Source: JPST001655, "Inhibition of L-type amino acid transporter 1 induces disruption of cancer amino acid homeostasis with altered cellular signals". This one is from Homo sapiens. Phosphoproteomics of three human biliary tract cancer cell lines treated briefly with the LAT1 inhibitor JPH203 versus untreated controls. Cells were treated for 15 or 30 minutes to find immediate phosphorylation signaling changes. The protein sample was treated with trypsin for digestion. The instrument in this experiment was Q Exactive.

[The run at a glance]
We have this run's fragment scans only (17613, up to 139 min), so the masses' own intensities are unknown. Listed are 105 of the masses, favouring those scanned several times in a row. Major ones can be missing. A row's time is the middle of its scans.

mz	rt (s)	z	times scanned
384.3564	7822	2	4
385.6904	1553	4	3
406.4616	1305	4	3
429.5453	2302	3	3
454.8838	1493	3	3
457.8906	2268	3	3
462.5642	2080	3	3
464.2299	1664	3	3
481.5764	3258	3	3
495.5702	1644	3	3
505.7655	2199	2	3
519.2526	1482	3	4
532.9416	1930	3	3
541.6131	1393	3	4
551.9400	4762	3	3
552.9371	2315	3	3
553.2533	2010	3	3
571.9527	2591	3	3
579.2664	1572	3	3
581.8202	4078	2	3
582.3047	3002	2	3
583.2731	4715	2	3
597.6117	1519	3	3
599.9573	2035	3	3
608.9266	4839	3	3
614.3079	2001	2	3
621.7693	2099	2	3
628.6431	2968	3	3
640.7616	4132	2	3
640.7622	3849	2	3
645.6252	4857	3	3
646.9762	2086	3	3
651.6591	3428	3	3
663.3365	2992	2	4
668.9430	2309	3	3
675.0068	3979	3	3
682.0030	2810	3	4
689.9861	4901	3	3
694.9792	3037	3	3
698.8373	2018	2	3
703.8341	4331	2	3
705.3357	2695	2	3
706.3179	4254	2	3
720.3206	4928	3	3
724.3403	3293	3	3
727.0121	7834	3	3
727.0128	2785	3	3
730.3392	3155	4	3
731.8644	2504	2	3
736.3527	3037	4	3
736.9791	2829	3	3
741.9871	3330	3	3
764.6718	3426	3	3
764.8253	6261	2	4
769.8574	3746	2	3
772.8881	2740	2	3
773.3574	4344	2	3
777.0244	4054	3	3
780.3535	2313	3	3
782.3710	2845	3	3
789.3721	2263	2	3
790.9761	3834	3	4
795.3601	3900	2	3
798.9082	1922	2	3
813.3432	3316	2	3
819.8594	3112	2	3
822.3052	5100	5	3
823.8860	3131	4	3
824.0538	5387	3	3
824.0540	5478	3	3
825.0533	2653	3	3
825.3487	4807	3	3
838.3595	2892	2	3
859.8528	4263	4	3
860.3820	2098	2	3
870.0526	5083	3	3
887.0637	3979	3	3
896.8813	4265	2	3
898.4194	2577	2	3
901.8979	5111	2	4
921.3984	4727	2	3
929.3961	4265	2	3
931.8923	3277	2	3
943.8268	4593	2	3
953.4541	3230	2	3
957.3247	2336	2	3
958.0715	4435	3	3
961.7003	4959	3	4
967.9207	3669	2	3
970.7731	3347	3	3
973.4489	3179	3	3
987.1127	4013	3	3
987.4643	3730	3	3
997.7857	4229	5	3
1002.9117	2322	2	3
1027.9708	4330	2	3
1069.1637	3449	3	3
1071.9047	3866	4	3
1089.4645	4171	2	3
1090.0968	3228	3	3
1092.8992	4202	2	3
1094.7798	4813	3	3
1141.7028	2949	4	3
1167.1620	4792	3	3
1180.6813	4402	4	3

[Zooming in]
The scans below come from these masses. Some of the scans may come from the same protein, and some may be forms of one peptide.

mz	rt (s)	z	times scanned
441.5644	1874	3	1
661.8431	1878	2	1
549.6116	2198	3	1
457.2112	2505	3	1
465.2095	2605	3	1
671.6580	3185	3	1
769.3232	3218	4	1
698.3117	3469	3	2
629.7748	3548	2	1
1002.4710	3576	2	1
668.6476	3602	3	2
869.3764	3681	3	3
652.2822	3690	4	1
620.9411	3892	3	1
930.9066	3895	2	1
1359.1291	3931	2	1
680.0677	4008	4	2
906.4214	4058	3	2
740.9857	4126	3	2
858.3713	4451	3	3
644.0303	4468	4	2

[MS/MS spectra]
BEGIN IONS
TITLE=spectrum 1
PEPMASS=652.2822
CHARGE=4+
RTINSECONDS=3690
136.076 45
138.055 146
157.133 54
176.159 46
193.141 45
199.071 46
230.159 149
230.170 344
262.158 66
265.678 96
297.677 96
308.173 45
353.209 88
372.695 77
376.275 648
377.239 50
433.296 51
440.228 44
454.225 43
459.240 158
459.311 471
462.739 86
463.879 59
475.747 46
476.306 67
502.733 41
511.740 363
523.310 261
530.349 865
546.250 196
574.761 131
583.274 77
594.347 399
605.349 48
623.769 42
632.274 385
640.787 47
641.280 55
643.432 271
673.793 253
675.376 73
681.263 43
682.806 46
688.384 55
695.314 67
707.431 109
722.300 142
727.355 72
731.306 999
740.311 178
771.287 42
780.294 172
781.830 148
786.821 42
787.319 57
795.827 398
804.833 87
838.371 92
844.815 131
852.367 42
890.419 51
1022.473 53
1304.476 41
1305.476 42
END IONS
Fragment matches: y(1) at 376.28, y(2) at 523.31, y(2)++ at 262.16, y(3) at 594.35, y(3)++ at 297.68, y(4) at 707.43, b(2) at 459.24, b(3)++ at 308.17, b(4)++ at 372.70, b(5)++ at 454.23, b(6) at 1022.47, b(6)++ at 511.74, b(9)++ at 681.26, y(2)-CH4SO at 459.31, y(2)-CH4SO++ at 230.16, y(3)-CH4SO at 530.35, y(3)-CH4SO++ at 265.68, y(4)-CH4SO at 643.43, b(4)-NH3 at 727.36, b(5)-NH3 at 890.42, b(6)-H2O++ at 502.73, b(7)-H3PO4++ at 546.25, b(8)-H3PO4++ at 574.76, b(9)-H3PO4++ at 632.27, b(11)-H3PO4++ at 780.29, b(12)-H3PO4++ at 844.82, imm(Y) at 136.08, intact tag at 230.17
Assignment: [TMT6plex]-NDREYDS[Phospho]GDT[Phospho]DEIIAM[Oxidation]K[TMT6plex]
Est. probability: 99%
From: Nucleolar protein 8 (NOL8, Q76FK4)

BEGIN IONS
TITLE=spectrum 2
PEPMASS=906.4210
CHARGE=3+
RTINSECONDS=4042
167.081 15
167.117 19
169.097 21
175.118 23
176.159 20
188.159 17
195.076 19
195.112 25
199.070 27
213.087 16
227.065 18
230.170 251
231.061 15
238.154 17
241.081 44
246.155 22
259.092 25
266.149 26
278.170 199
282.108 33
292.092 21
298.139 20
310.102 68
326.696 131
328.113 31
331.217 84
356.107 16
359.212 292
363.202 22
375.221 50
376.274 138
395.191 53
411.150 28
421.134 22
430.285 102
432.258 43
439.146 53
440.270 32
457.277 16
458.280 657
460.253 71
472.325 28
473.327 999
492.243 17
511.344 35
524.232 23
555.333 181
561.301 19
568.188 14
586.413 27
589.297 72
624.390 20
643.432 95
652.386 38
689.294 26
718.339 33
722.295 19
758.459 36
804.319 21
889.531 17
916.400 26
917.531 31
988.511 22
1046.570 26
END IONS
Fragment matches: y(1) at 376.27, y(2) at 473.33, y(3) at 586.41, y(4) at 643.43, y(5) at 758.46, y(7) at 988.51, b(1) at 359.21, b(2) at 458.28, b(3) at 555.33, b(4) at 652.39, b(7) at 917.53, b(8) at 1046.57, b(2)-H2O at 440.27, a(1) at 331.22, a(2) at 430.29, a(4) at 624.39, a(7) at 889.53, int. PP-CO at 167.12, int. PA at 169.10, int. PP at 195.11, int. DD at 231.06, int. EE-H2O at 241.08, int. EE at 259.09, int. PPA at 266.15, int. PAE at 298.14, int. PPPA at 363.20, int. PPAE at 395.19, int. PPPPA at 460.25, int. PPPAE at 492.24, int. PPAEE at 524.23, int. PPPPAE at 589.30, intact tag at 230.17
Assignment: [TMT6plex]-EVPPPPAEES[Phospho]EEEDDDGLPK[TMT6plex]
Est. probability: 99%
From: Anthrax toxin receptor 1 (ANTXR1, Q9H6X2)

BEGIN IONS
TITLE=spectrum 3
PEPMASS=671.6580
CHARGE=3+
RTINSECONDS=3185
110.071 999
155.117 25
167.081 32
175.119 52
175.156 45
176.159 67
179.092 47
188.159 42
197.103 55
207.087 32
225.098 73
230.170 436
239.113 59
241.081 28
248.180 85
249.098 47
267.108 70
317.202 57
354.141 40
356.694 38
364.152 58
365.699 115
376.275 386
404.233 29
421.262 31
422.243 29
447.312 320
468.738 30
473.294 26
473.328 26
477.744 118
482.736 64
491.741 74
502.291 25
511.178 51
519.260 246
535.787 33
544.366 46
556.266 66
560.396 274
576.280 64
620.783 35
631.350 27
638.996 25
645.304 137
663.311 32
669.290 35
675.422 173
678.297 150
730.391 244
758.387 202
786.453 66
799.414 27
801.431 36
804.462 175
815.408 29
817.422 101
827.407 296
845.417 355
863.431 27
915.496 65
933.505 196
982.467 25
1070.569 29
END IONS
Fragment matches: y(1) at 376.28, y(2) at 447.31, y(3) at 560.40, y(4) at 675.42, y(5) at 804.46, y(6) at 933.51, y(7) at 1070.57, y(7)++ at 535.79, b(1) at 317.20, b(2) at 404.23, b(3) at 519.26, b(4) at 576.28, b(5) at 663.31, y(5)-H2O at 786.45, y(6)-H2O at 915.50, b(5)-H2O at 645.30, b(6)-H2O at 758.39, b(7)-H3PO4 at 845.42, b(8)-H3PO4++ at 491.74, b(9)-H3PO4++ at 556.27, b(10)-H3PO4++ at 620.78, b(11)-H3PO4++ at 678.30, p-H3PO4+++ at 639.00, int. HE-CO at 239.11, int. HE-H2O at 249.10, int. HE at 267.11, int. HEED at 511.18, imm(H) at 110.07, intact tag at 230.17
Assignment: [TMT6plex]-SSDGSLS[Phospho]HEEDLAK[TMT6plex]
Est. probability: 50%
Alternatives: [TMT6plex]-SSDGS[Phospho]LSHEEDLAK[TMT6plex], 50%
Localization is not certain.
From: Liprin-alpha-1 (PPFIA1, Q13136)

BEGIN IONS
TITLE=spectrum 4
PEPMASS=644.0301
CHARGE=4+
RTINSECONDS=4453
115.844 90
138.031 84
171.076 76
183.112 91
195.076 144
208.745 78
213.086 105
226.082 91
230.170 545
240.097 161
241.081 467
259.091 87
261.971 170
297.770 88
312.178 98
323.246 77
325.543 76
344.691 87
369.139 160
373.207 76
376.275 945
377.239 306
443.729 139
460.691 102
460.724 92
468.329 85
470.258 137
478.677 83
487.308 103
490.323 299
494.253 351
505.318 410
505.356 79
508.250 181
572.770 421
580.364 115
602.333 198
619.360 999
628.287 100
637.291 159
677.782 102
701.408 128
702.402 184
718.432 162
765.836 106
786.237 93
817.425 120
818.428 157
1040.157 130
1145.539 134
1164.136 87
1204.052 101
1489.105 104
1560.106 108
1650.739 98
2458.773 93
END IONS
Fragment matches: y(1) at 376.28, y(2) at 505.32, y(4) at 718.43, b(1) at 377.24, b(2) at 490.32, b(3) at 619.36, y(2)-H2O at 487.31, y(3)-NH3 at 602.33, y(4)-NH3 at 701.41, b(4)-H3PO4 at 702.40, b(5)-H3PO4 at 817.43, intact tag at 230.17
Assignment: [TMT6plex]-FLET[Phospho]DS[Phospho]EEEQEEVNEK[TMT6plex]
Est. probability: 99%
From: Nucleolar protein 8 (NOL8, Q76FK4)

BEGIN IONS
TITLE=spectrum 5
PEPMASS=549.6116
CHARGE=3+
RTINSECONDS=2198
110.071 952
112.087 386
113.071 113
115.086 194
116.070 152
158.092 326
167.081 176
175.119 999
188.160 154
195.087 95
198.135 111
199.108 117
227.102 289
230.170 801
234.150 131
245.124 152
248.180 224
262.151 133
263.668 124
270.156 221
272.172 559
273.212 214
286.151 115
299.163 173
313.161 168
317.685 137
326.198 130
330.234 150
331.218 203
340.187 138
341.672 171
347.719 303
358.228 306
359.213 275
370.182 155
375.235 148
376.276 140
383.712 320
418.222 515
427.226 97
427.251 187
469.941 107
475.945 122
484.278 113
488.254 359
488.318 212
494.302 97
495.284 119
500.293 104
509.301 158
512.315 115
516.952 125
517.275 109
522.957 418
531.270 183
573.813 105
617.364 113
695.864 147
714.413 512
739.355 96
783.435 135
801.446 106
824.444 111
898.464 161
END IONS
Fragment matches: y(1) at 175.12, y(2) at 262.15, y(3) at 375.24, y(4) at 488.32, y(5) at 617.36, y(6) at 714.41, b(1) at 358.23, b(2) at 495.28, b(3)++ at 326.20, b(4)++ at 383.71, y(1)-NH3 at 158.09, y(2)-NH3 at 245.12, y(7)-H3PO4 at 783.44, y(8)-H3PO4 at 898.46, b(3)-NH3++ at 317.69, b(5)-H3PO4++ at 418.22, b(7)-H3PO4++ at 531.27, a(1) at 330.23, p-H3PO4+++ at 516.95, int. PE-CO at 199.11, int. PE at 227.10, int. PEI at 340.19, imm(H) at 110.07, imm(R-NH3) at 112.09, intact tag at 230.17
Assignment: [TMT6plex]-QHRDS[Phospho]PEILSR
Est. probability: 99%
From: Alsin (ALS2, Q96Q42)

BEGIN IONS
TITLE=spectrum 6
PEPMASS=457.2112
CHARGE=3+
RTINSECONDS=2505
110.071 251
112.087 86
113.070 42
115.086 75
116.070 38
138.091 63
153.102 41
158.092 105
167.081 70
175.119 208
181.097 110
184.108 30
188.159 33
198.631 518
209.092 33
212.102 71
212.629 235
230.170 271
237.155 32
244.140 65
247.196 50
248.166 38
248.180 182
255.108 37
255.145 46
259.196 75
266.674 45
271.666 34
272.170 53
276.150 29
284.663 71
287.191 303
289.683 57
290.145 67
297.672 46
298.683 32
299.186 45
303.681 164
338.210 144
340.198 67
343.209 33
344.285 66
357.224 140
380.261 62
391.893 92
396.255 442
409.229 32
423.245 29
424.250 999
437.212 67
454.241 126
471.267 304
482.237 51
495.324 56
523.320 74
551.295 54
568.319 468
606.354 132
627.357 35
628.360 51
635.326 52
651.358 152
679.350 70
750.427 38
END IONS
Fragment matches: no assignments
Assignment: no confident match

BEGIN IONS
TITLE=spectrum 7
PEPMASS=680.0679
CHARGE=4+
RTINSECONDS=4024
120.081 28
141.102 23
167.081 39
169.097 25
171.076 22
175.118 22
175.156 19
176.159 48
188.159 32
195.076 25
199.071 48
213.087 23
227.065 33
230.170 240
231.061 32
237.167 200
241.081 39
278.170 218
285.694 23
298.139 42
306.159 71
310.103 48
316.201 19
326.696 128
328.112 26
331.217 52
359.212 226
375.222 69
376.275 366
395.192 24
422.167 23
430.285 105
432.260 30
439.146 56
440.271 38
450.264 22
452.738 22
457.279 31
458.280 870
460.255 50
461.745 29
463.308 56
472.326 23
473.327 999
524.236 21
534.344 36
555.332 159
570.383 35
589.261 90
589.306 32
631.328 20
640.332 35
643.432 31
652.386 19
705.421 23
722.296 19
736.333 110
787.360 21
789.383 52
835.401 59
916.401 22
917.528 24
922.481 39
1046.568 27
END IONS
The same neutral mass as scan 2, in a different charge state and at about the same time. Recurring here: scan 2's b(2), b(3), b(4), b(7), b(8), y(1), y(2) and y(4).
Fragment matches: y(1) at 376.28, y(2) at 473.33, y(2)++ at 237.17, y(4) at 643.43, b(1) at 359.21, b(2) at 458.28, b(3) at 555.33, b(4) at 652.39, b(7) at 917.53, b(8) at 1046.57, y(12)-H3PO4++ at 787.36, b(2)-H2O at 440.27, a(1) at 331.22, a(2) at 430.29, int. PA-CO at 141.10, int. PA at 169.10, int. DD at 231.06, int. PAE at 298.14, int. PPAE at 395.19, int. PPPPA at 460.26, int. PPAEE at 524.24, intact tag at 230.17
Assignment: [TMT6plex]-EVPPPPAEES[Phospho]EEEDDDGLPK[TMT6plex]
Est. probability: 90%
From: Anthrax toxin receptor 1 (ANTXR1, Q9H6X2)

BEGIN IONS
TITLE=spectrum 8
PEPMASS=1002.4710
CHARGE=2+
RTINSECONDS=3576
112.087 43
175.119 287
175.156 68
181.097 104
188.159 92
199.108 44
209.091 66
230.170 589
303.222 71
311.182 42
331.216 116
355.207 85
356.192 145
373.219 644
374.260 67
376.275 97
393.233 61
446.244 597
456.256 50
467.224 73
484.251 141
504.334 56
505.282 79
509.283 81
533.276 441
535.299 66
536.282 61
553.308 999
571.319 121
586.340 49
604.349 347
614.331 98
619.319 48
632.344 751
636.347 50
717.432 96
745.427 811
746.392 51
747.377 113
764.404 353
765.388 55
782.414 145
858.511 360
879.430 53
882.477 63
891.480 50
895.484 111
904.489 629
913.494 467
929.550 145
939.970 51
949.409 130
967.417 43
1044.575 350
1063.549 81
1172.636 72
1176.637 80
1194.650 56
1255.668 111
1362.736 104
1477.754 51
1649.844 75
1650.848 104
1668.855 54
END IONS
Fragment matches: y(1) at 175.12, y(3) at 373.22, b(1) at 331.22, b(2) at 446.24, b(3) at 533.28, b(4) at 632.34, b(5) at 745.43, b(6) at 858.51, b(7) at 929.55, b(8) at 1044.58, b(9) at 1172.64, y(3)-H2O at 355.21, y(3)-NH3 at 356.19, y(4)-H3PO4 at 456.26, y(5)-H3PO4 at 553.31, b(4)-H2O at 614.33, b(10)-H3PO4 at 1255.67, a(1) at 303.22, a(3) at 505.28, a(4) at 604.35, a(5) at 717.43, int. PT-H2O at 181.10, int. PT at 199.11, imm(R-NH3) at 112.09, intact tag at 230.17
Assignment: [TMT6plex]-TDSVIIADQT[Phospho]PT[Phospho]PTR
Est. probability: 99%
From: Cyclic AMP-dependent transcription factor ATF-7 (ATF7, P17544)

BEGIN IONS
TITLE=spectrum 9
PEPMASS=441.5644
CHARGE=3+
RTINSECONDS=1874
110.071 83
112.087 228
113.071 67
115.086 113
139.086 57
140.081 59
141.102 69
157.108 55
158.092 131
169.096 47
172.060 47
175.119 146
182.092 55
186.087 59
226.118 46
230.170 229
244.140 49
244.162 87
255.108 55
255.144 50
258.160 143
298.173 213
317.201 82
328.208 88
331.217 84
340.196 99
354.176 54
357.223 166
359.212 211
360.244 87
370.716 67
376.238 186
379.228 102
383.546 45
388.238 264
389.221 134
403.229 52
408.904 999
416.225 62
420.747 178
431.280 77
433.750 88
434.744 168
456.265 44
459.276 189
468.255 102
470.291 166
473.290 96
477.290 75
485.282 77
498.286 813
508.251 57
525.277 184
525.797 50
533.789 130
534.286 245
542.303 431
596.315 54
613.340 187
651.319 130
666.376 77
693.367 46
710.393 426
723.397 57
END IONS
Fragment matches: y(1) at 175.12, b(1) at 359.21, b(2)++ at 258.16, b(5)++ at 370.72, b(6)++ at 434.74, y(1)-H2O at 157.11, y(1)-NH3 at 158.09, y(2)-H3PO4 at 244.14, y(3)-H3PO4 at 357.22, y(4)-H3PO4 at 485.28, y(5)-H3PO4 at 542.30, y(6)-H3PO4 at 613.34, y(7)-H3PO4 at 710.39, y(8)-H3PO4++ at 433.75, b(2)-NH3 at 498.29, b(3)-NH3++ at 298.17, b(4)-NH3 at 666.38, b(5)-NH3 at 723.40, b(8)-H3PO4++ at 525.80, a(1) at 331.22, p-H3PO4+++ at 408.90, int. PA-CO at 141.10, int. PA at 169.10, int. GQ at 186.09, int. PAG at 226.12, int. PAGQ at 354.18, imm(R-NH3) at 112.09, intact tag at 230.17
Assignment: [TMT6plex]-ERPAGQLS[Phospho]R
Est. probability: 99%
From: Segment polarity protein dishevelled homolog DVL-1 (DVL1, O14640)

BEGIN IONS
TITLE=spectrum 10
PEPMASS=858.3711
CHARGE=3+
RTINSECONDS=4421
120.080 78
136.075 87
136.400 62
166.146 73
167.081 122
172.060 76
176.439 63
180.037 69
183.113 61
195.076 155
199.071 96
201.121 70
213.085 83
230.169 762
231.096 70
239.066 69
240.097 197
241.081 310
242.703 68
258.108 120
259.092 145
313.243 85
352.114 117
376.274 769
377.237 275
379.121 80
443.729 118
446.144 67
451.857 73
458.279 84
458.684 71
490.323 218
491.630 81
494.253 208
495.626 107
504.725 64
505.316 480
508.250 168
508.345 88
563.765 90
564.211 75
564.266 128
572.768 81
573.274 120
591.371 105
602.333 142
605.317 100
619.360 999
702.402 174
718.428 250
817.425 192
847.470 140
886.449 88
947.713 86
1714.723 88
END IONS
Same neutral mass as scan 4, at another charge. Shared peaks include that scan's b(1), b(2), b(3), y(1), y(2) and y(4).
Fragment matches: y(1) at 376.27, y(2) at 505.32, y(4) at 718.43, y(5) at 847.47, b(1) at 377.24, b(2) at 490.32, b(3) at 619.36, y(3)-NH3 at 602.33, b(4)-H3PO4 at 702.40, b(5)-H3PO4 at 817.43, a(3) at 591.37, int. EE-CO at 231.10, int. EQ-H2O at 240.10, int. EE-H2O at 241.08, int. EQ at 258.11, int. EE at 259.09, imm(F) at 120.08, intact tag at 230.17
Assignment: [TMT6plex]-FLET[Phospho]DS[Phospho]EEEQEEVNEK[TMT6plex]
Est. probability: 99%
From: Nucleolar protein 8 (NOL8, Q76FK4)

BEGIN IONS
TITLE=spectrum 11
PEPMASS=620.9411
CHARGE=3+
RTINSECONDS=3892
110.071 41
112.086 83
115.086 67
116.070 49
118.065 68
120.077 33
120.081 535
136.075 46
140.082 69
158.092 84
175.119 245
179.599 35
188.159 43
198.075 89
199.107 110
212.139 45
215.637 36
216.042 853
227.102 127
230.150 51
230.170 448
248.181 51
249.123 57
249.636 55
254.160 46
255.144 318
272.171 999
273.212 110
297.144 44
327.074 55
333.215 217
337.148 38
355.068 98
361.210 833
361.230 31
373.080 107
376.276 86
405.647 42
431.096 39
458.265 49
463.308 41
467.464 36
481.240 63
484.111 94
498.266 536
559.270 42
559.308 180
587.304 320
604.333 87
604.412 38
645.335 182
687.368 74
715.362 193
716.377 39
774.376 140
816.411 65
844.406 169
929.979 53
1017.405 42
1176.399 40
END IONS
Fragment matches: y(1) at 175.12, y(2) at 272.17, y(4) at 498.27, y(4)++ at 249.64, y(5) at 645.34, y(6) at 774.38, y(7) at 1017.41, b(1) at 361.21, b(2) at 458.27, b(3) at 587.30, b(4) at 715.36, b(5) at 844.41, y(1)-NH3 at 158.09, y(2)-H2O at 254.16, y(2)-NH3 at 255.14, y(4)-NH3 at 481.24, a(1) at 333.22, a(3) at 559.31, a(4) at 687.37, a(5) at 816.41, int. PE-CO at 199.11, int. PE at 227.10, int. EY[Phospho]-H2O at 355.07, int. EY[Phospho] at 373.08, imm(R-NH3) at 112.09, imm(F) at 120.08, imm(Y) at 136.08, imm(Y(ph)) at 216.04, intact tag at 230.17
Assignment: [TMT6plex]-MPEQEY[Phospho]EFPEPR
Est. probability: 99%
From: Anthrax toxin receptor 1 (ANTXR1, Q9H6X2)

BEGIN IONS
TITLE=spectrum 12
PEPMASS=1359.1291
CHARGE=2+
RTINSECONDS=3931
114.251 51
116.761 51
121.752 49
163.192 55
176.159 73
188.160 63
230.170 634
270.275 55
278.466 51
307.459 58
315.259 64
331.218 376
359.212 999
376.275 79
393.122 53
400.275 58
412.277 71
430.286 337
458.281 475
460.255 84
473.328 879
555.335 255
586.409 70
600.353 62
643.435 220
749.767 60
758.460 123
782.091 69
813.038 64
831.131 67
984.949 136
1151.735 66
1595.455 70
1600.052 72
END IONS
The same neutral mass as scan 7, in a different charge state, but 2 min earlier. The peaks in common include scan 7's b(1), b(2), b(3), y(1), y(2) and y(4).
Fragment matches: y(1) at 376.28, y(2) at 473.33, y(3) at 586.41, y(4) at 643.44, y(5) at 758.46, b(1) at 359.21, b(2) at 458.28, b(3) at 555.34, a(1) at 331.22, a(2) at 430.29, int. PPPPA at 460.26, intact tag at 230.17
Assignment: [TMT6plex]-EVPPPPAEES[Phospho]EEEDDDGLPK[TMT6plex]
Est. probability: 90%
From: Anthrax toxin receptor 1 (ANTXR1, Q9H6X2)

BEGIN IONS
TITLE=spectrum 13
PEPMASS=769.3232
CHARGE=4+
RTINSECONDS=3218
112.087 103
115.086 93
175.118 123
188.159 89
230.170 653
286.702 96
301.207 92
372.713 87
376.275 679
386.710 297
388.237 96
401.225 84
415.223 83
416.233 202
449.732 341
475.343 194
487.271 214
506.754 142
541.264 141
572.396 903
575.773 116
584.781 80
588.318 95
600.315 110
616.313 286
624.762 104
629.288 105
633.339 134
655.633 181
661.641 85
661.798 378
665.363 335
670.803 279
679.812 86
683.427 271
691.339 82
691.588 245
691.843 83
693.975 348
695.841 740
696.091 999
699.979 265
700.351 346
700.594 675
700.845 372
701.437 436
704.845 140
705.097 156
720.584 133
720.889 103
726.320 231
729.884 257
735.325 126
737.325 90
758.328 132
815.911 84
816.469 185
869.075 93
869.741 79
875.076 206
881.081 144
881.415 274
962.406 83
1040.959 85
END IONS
Fragment matches: y(1) at 376.28, y(2) at 475.34, y(3) at 572.40, y(3)++ at 286.70, y(4) at 701.44, y(5) at 816.47, y(9)++ at 665.36, y(10)++ at 729.88, y(12)++ at 815.91, b(2) at 416.23, b(3) at 487.27, b(4) at 616.31, b(5)++ at 386.71, b(6)++ at 415.22, y(4)-H2O at 683.43, b(7)-H3PO4++ at 449.73, b(9)-H3PO4++ at 506.75, a(2) at 388.24, a(4) at 588.32, imm(R-NH3) at 112.09, intact tag at 230.17
Assignment: [TMT6plex]-GEAERGS[Phospho]GGS[Phospho]S[Phospho]GDELREDDEPVK[TMT6plex]
Est. probability: 98%
From: Hepatoma-derived growth factor-related protein 2 (HDGFL2, Q7Z4V5)

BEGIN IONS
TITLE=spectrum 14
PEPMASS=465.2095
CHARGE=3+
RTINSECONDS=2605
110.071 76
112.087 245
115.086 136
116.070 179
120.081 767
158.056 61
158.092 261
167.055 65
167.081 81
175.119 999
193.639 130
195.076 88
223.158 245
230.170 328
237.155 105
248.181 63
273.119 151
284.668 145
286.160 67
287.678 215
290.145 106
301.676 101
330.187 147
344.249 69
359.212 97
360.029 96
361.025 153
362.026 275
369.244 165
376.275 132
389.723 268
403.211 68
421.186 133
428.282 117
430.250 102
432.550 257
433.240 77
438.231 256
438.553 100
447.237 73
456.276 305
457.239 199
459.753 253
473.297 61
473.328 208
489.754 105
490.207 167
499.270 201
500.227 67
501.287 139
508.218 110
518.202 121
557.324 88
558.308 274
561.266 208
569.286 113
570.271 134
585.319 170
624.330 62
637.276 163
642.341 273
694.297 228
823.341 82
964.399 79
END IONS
Fragment matches: y(1) at 175.12, y(2) at 290.15, y(3) at 421.19, b(1)++ at 193.64, b(2)++ at 237.16, b(3)++ at 301.68, b(4)++ at 330.19, y(1)-NH3 at 158.09, y(2)-NH3 at 273.12, y(4)-H3PO4 at 490.21, y(5)-H3PO4 at 637.28, y(6)-H3PO4 at 694.30, y(7)-H3PO4 at 823.34, b(2)-NH3 at 456.28, b(3)-NH3 at 585.32, b(4)-NH3 at 642.34, b(6)-H3PO4++ at 438.23, b(8)-H3PO4++ at 561.27, p-H3PO4+++ at 432.55, imm(R-NH3) at 112.09, imm(F) at 120.08, intact tag at 230.17
Assignment: [TMT6plex]-RSEGFS[Phospho]MDR
Est. probability: 99%
From: Hepatoma-derived growth factor-related protein 2 (HDGFL2, Q7Z4V5)

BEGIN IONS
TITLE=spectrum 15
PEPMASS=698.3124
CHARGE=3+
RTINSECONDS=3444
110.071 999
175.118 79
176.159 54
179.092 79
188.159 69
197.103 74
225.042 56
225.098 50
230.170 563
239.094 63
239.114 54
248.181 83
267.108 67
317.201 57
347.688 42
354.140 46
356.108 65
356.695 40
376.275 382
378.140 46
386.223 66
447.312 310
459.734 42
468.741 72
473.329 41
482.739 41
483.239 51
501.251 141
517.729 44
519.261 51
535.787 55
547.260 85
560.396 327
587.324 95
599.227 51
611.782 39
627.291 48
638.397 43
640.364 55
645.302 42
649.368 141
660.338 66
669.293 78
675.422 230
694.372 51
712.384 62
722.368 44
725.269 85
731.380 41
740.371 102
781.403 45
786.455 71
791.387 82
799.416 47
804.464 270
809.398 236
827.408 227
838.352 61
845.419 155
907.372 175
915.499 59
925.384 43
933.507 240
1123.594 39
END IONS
Fragment matches: y(1) at 376.28, y(2) at 447.31, y(3) at 560.40, y(4) at 675.42, y(5) at 804.46, y(6) at 933.51, y(7)++ at 535.79, b(1) at 317.20, b(3) at 599.23, y(5)-H2O at 786.46, y(6)-H2O at 915.50, b(2)-H3PO4 at 386.22, b(3)-H3PO4 at 501.25, b(5)-H3PO4 at 725.27, b(6)-H3PO4 at 838.35, b(7)-H3PO4 at 925.38, int. SH-CO at 197.10, int. SH at 225.10, int. HE-CO at 239.11, int. HE at 267.11, int. SHE at 354.14, imm(H) at 110.07, intact tag at 230.17
Assignment: [TMT6plex]-SS[Phospho]DGS[Phospho]LSHEEDLAK[TMT6plex]
Est. probability: 45%
Alternatives: [TMT6plex]-SS[Phospho]DGSLS[Phospho]HEEDLAK[TMT6plex], 45%
Localization is not certain.
From: Liprin-alpha-1 (PPFIA1, Q13136)

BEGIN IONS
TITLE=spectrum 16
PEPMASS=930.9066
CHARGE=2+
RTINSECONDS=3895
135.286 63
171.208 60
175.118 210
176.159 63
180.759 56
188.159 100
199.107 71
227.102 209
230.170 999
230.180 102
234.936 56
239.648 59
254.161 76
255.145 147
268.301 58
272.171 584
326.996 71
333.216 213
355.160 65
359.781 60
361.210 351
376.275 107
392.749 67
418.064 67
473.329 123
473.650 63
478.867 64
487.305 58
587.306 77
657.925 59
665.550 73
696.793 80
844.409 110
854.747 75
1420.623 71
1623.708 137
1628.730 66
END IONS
Same neutral mass as scan 11, in a different charge state and at about the same time. Recurring here: scan 11's b(1), b(3), b(5), y(1) and y(2).
Fragment matches: y(1) at 175.12, y(2) at 272.17, b(1) at 361.21, b(3) at 587.31, b(5) at 844.41, y(2)-H2O at 254.16, y(2)-NH3 at 255.15, a(1) at 333.22, int. PEQ at 355.16, intact tag at 230.17
Assignment: [TMT6plex]-MPEQEY[Phospho]EFPEPR
Est. probability: 90%
From: Anthrax toxin receptor 1 (ANTXR1, Q9H6X2)

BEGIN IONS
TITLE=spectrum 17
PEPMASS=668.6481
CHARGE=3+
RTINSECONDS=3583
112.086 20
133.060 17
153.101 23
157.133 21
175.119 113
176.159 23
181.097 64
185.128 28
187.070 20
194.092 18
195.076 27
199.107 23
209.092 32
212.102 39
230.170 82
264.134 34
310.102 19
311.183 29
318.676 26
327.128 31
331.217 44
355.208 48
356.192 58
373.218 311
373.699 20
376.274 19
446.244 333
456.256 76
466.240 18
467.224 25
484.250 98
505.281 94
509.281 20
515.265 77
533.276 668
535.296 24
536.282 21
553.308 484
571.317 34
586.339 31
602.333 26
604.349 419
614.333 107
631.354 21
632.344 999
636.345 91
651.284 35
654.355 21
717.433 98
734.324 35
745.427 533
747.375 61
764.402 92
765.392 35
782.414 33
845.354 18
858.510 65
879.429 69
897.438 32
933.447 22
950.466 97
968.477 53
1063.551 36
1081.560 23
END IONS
Same neutral mass as scan 8, at another charge and at about the same time. The peaks in common include scan 8's b(1), b(2), b(3), b(4), b(5), b(6), y(1) and y(3).
Fragment matches: y(1) at 175.12, y(3) at 373.22, y(5) at 651.28, b(1) at 331.22, b(2) at 446.24, b(3) at 533.28, b(4) at 632.34, b(5) at 745.43, b(6) at 858.51, y(3)-H2O at 355.21, y(3)-NH3 at 356.19, y(4)-H3PO4 at 456.26, y(5)-H3PO4 at 553.31, y(6)-H3PO4 at 734.32, b(3)-H2O at 515.27, b(4)-H2O at 614.33, a(3) at 505.28, a(4) at 604.35, a(5) at 717.43, int. IA-CO at 157.13, int. PT-H2O at 181.10, int. IA at 185.13, int. AD at 187.07, int. PT at 199.11, imm(R-NH3) at 112.09, intact tag at 230.17
Assignment: [TMT6plex]-TDSVIIADQT[Phospho]PT[Phospho]PTR
Est. probability: 98%
From: Cyclic AMP-dependent transcription factor ATF-7 (ATF7, P17544)

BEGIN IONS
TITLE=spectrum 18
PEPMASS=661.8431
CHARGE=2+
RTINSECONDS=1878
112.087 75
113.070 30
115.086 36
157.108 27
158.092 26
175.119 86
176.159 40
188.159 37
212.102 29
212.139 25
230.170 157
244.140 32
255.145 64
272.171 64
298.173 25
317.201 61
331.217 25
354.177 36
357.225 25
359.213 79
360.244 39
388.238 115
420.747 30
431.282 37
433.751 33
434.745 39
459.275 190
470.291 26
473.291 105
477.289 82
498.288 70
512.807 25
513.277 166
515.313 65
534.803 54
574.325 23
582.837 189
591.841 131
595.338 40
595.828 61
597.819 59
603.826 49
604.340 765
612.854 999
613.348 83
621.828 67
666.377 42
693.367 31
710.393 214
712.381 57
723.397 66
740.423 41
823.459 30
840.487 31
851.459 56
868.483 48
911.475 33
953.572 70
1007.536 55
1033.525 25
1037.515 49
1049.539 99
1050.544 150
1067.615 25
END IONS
The same neutral mass as scan 9, in a different charge state and at about the same time. The peaks in common include scan 9's b(1), b(6)++ and y(1).
Fragment matches: y(1) at 175.12, b(1) at 359.21, b(2) at 515.31, b(5) at 740.42, b(6) at 868.48, b(6)++ at 434.75, y(1)-H2O at 157.11, y(1)-NH3 at 158.09, y(2)-H3PO4 at 244.14, y(3)-H3PO4 at 357.23, y(7)-H3PO4 at 710.39, y(8)-H3PO4++ at 433.75, b(2)-NH3 at 498.29, b(3)-NH3 at 595.34, b(4)-NH3 at 666.38, b(5)-NH3 at 723.40, b(6)-NH3 at 851.46, a(1) at 331.22, a(6) at 840.49, p-H3PO4++ at 612.85, int. PAGQ at 354.18, imm(R-NH3) at 112.09, intact tag at 230.17
Assignment: [TMT6plex]-ERPAGQLS[Phospho]R
Est. probability: 99%
From: Segment polarity protein dishevelled homolog DVL-1 (DVL1, O14640)

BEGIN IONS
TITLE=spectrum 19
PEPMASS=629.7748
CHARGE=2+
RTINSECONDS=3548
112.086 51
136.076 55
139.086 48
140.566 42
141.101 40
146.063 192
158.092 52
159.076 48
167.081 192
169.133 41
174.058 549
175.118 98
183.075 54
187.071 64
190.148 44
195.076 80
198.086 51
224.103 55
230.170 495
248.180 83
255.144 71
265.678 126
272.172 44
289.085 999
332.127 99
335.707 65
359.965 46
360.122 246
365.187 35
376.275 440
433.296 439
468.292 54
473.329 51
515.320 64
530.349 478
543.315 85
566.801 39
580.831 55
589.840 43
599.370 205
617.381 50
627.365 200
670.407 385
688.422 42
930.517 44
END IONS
Fragment matches: y(1) at 376.28, y(2) at 433.30, y(3) at 530.35, b(1) at 174.06, b(2) at 289.09, b(3) at 360.12, y(4)-H3PO4 at 599.37, y(5)-H3PO4 at 670.41, y(5)-H3PO4++ at 335.71, a(1) at 146.06, a(3) at 332.13, int. DA-CO at 159.08, int. DA at 187.07, intact tag at 230.17
Assignment: [Acetyl]-MDAMAS[Phospho]PGK[TMT6plex]
Est. probability: 99%
From: Importin subunit alpha-6 (KPNA5, O15131)

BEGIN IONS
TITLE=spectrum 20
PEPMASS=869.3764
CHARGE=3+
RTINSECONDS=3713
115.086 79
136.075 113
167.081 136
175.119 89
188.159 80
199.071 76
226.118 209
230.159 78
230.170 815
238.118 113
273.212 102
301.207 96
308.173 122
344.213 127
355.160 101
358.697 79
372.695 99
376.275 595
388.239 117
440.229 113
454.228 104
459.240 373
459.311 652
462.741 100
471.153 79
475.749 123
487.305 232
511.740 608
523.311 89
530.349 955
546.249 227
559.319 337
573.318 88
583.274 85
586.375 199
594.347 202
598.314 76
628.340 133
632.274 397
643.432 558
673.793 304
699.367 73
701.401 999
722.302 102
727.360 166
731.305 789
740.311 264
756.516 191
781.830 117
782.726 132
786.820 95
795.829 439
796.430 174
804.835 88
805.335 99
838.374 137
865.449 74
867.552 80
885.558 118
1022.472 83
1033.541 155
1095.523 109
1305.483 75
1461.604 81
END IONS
Same neutral mass as scan 1, in a different charge state and at about the same time. Shared peaks include that scan's b(3)++, b(4)++, b(5)++, b(6), b(6)++, y(1), y(2) and y(3).
Fragment matches: y(1) at 376.28, y(2) at 523.31, y(3) at 594.35, b(1) at 344.21, b(2) at 459.24, b(3)++ at 308.17, b(4)++ at 372.70, b(5)++ at 454.23, b(6) at 1022.47, b(6)++ at 511.74, y(2)-CH4SO at 459.31, y(3)-CH4SO at 530.35, y(4)-CH4SO at 643.43, y(5)-CH4SO at 756.52, y(6)-CH4SO at 885.56, b(3)-NH3 at 598.31, b(4)-NH3 at 727.36, b(7)-H3PO4++ at 546.25, b(9)-H3PO4++ at 632.27, imm(Y) at 136.08, intact tag at 230.17
Assignment: [TMT6plex]-NDREYDS[Phospho]GDT[Phospho]DEIIAM[Oxidation]K[TMT6plex]
Est. probability: 99%
From: Nucleolar protein 8 (NOL8, Q76FK4)

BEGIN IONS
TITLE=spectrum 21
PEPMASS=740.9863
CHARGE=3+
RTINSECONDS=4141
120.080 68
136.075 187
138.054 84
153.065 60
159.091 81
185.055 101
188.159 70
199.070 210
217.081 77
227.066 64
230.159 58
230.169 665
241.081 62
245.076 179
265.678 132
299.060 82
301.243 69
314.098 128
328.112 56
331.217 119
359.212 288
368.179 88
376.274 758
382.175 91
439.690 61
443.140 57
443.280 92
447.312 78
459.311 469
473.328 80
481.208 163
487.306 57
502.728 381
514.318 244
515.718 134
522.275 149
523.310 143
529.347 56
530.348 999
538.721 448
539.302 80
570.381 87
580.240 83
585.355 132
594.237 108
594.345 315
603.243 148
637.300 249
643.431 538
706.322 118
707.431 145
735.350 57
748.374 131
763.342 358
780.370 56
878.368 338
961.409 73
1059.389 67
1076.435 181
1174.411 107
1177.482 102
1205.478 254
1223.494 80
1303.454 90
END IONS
Against scan 1, this peptide measures about 385.16 Da lighter. The peaks in common include that scan's y(1), y(2), y(3) and y(4). Moved by the same mass: scan 1's b(6) to 637.30 (b(3) here).
Fragment matches: y(1) at 376.27, y(2) at 523.31, y(3) at 594.35, y(4) at 707.43, b(1) at 359.21, b(2) at 522.28, b(3) at 637.30, y(2)-CH4SO at 459.31, y(3)-CH4SO at 530.35, y(4)-CH4SO at 643.43, b(4)-H3PO4 at 706.32, b(5)-H3PO4 at 763.34, b(6)-H3PO4 at 878.37, b(7)-H3PO4 at 1059.39, b(8)-H3PO4 at 1174.41, b(9)-H3PO4 at 1303.45, a(1) at 331.22, imm(Y) at 136.08, intact tag at 230.17
Assignment: [TMT6plex]-EYDS[Phospho]GDT[Phospho]DEIIAM[Oxidation]K[TMT6plex]
Est. probability: 99%
From: Nucleolar protein 8 (NOL8, Q76FK4)

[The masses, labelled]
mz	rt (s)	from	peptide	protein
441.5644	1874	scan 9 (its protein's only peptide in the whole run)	[TMT6plex]-ERPAGQLS[Phospho]R	DVL1 (rests on one peptide)
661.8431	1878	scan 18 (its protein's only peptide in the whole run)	[TMT6plex]-ERPAGQLS[Phospho]R	DVL1 (rests on one peptide)
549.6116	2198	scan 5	[TMT6plex]-QHRDS[Phospho]PEILSR	ALS2
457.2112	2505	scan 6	unknown	-
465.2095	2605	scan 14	[TMT6plex]-RSEGFS[Phospho]MDR	HDGFL2
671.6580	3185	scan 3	[TMT6plex]-SSDGSLS[Phospho]HEEDLAK[TMT6plex] (site uncertain)	PPFIA1
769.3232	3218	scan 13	[TMT6plex]-GEAERGS[Phospho]GGS[Phospho]S[Phospho]GDELREDDEPVK[TMT6plex]	HDGFL2
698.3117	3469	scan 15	[TMT6plex]-SS[Phospho]DGS[Phospho]LSHEEDLAK[TMT6plex] (site uncertain)	PPFIA1
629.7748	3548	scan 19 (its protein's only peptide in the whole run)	[Acetyl]-MDAMAS[Phospho]PGK[TMT6plex]	KPNA5 (rests on one peptide)
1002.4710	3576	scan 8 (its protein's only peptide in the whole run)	[TMT6plex]-TDSVIIADQT[Phospho]PT[Phospho]PTR	ATF7 (rests on one peptide)
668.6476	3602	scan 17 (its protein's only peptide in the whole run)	[TMT6plex]-TDSVIIADQT[Phospho]PT[Phospho]PTR	ATF7 (rests on one peptide)
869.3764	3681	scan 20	[TMT6plex]-NDREYDS[Phospho]GDT[Phospho]DEIIAM[Oxidation]K[TMT6plex]	NOL8
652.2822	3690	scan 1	[TMT6plex]-NDREYDS[Phospho]GDT[Phospho]DEIIAM[Oxidation]K[TMT6plex]	NOL8
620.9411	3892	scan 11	[TMT6plex]-MPEQEY[Phospho]EFPEPR	ANTXR1
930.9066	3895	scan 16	[TMT6plex]-MPEQEY[Phospho]EFPEPR	ANTXR1
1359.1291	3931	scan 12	[TMT6plex]-EVPPPPAEES[Phospho]EEEDDDGLPK[TMT6plex]	ANTXR1
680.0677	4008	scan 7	[TMT6plex]-EVPPPPAEES[Phospho]EEEDDDGLPK[TMT6plex]	ANTXR1
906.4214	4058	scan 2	[TMT6plex]-EVPPPPAEES[Phospho]EEEDDDGLPK[TMT6plex]	ANTXR1
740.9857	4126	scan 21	[TMT6plex]-EYDS[Phospho]GDT[Phospho]DEIIAM[Oxidation]K[TMT6plex]	NOL8
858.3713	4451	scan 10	[TMT6plex]-FLET[Phospho]DS[Phospho]EEEQEEVNEK[TMT6plex]	NOL8
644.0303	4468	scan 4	[TMT6plex]-FLET[Phospho]DS[Phospho]EEEQEEVNEK[TMT6plex]	NOL8

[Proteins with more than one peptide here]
- Scans 1, 4, 10, 20 and 21: 3 peptides of Nucleolar protein 8 (NOL8, Q76FK4). These scans cover residues 372-388 and 885-900 of its 1167 residues.
- Scans 2, 7, 11, 12 and 16: 2 peptides of Anthrax toxin receptor 1 (ANTXR1, Q9H6X2). These scans cover residues 353-372 and 420-431 of its 564 residues.
- Scans 13 and 14: 2 peptides of Hepatoma-derived growth factor-related protein 2 (HDGFL2, Q7Z4V5). These scans cover residues 360-382 and 453-461 of its 671 residues.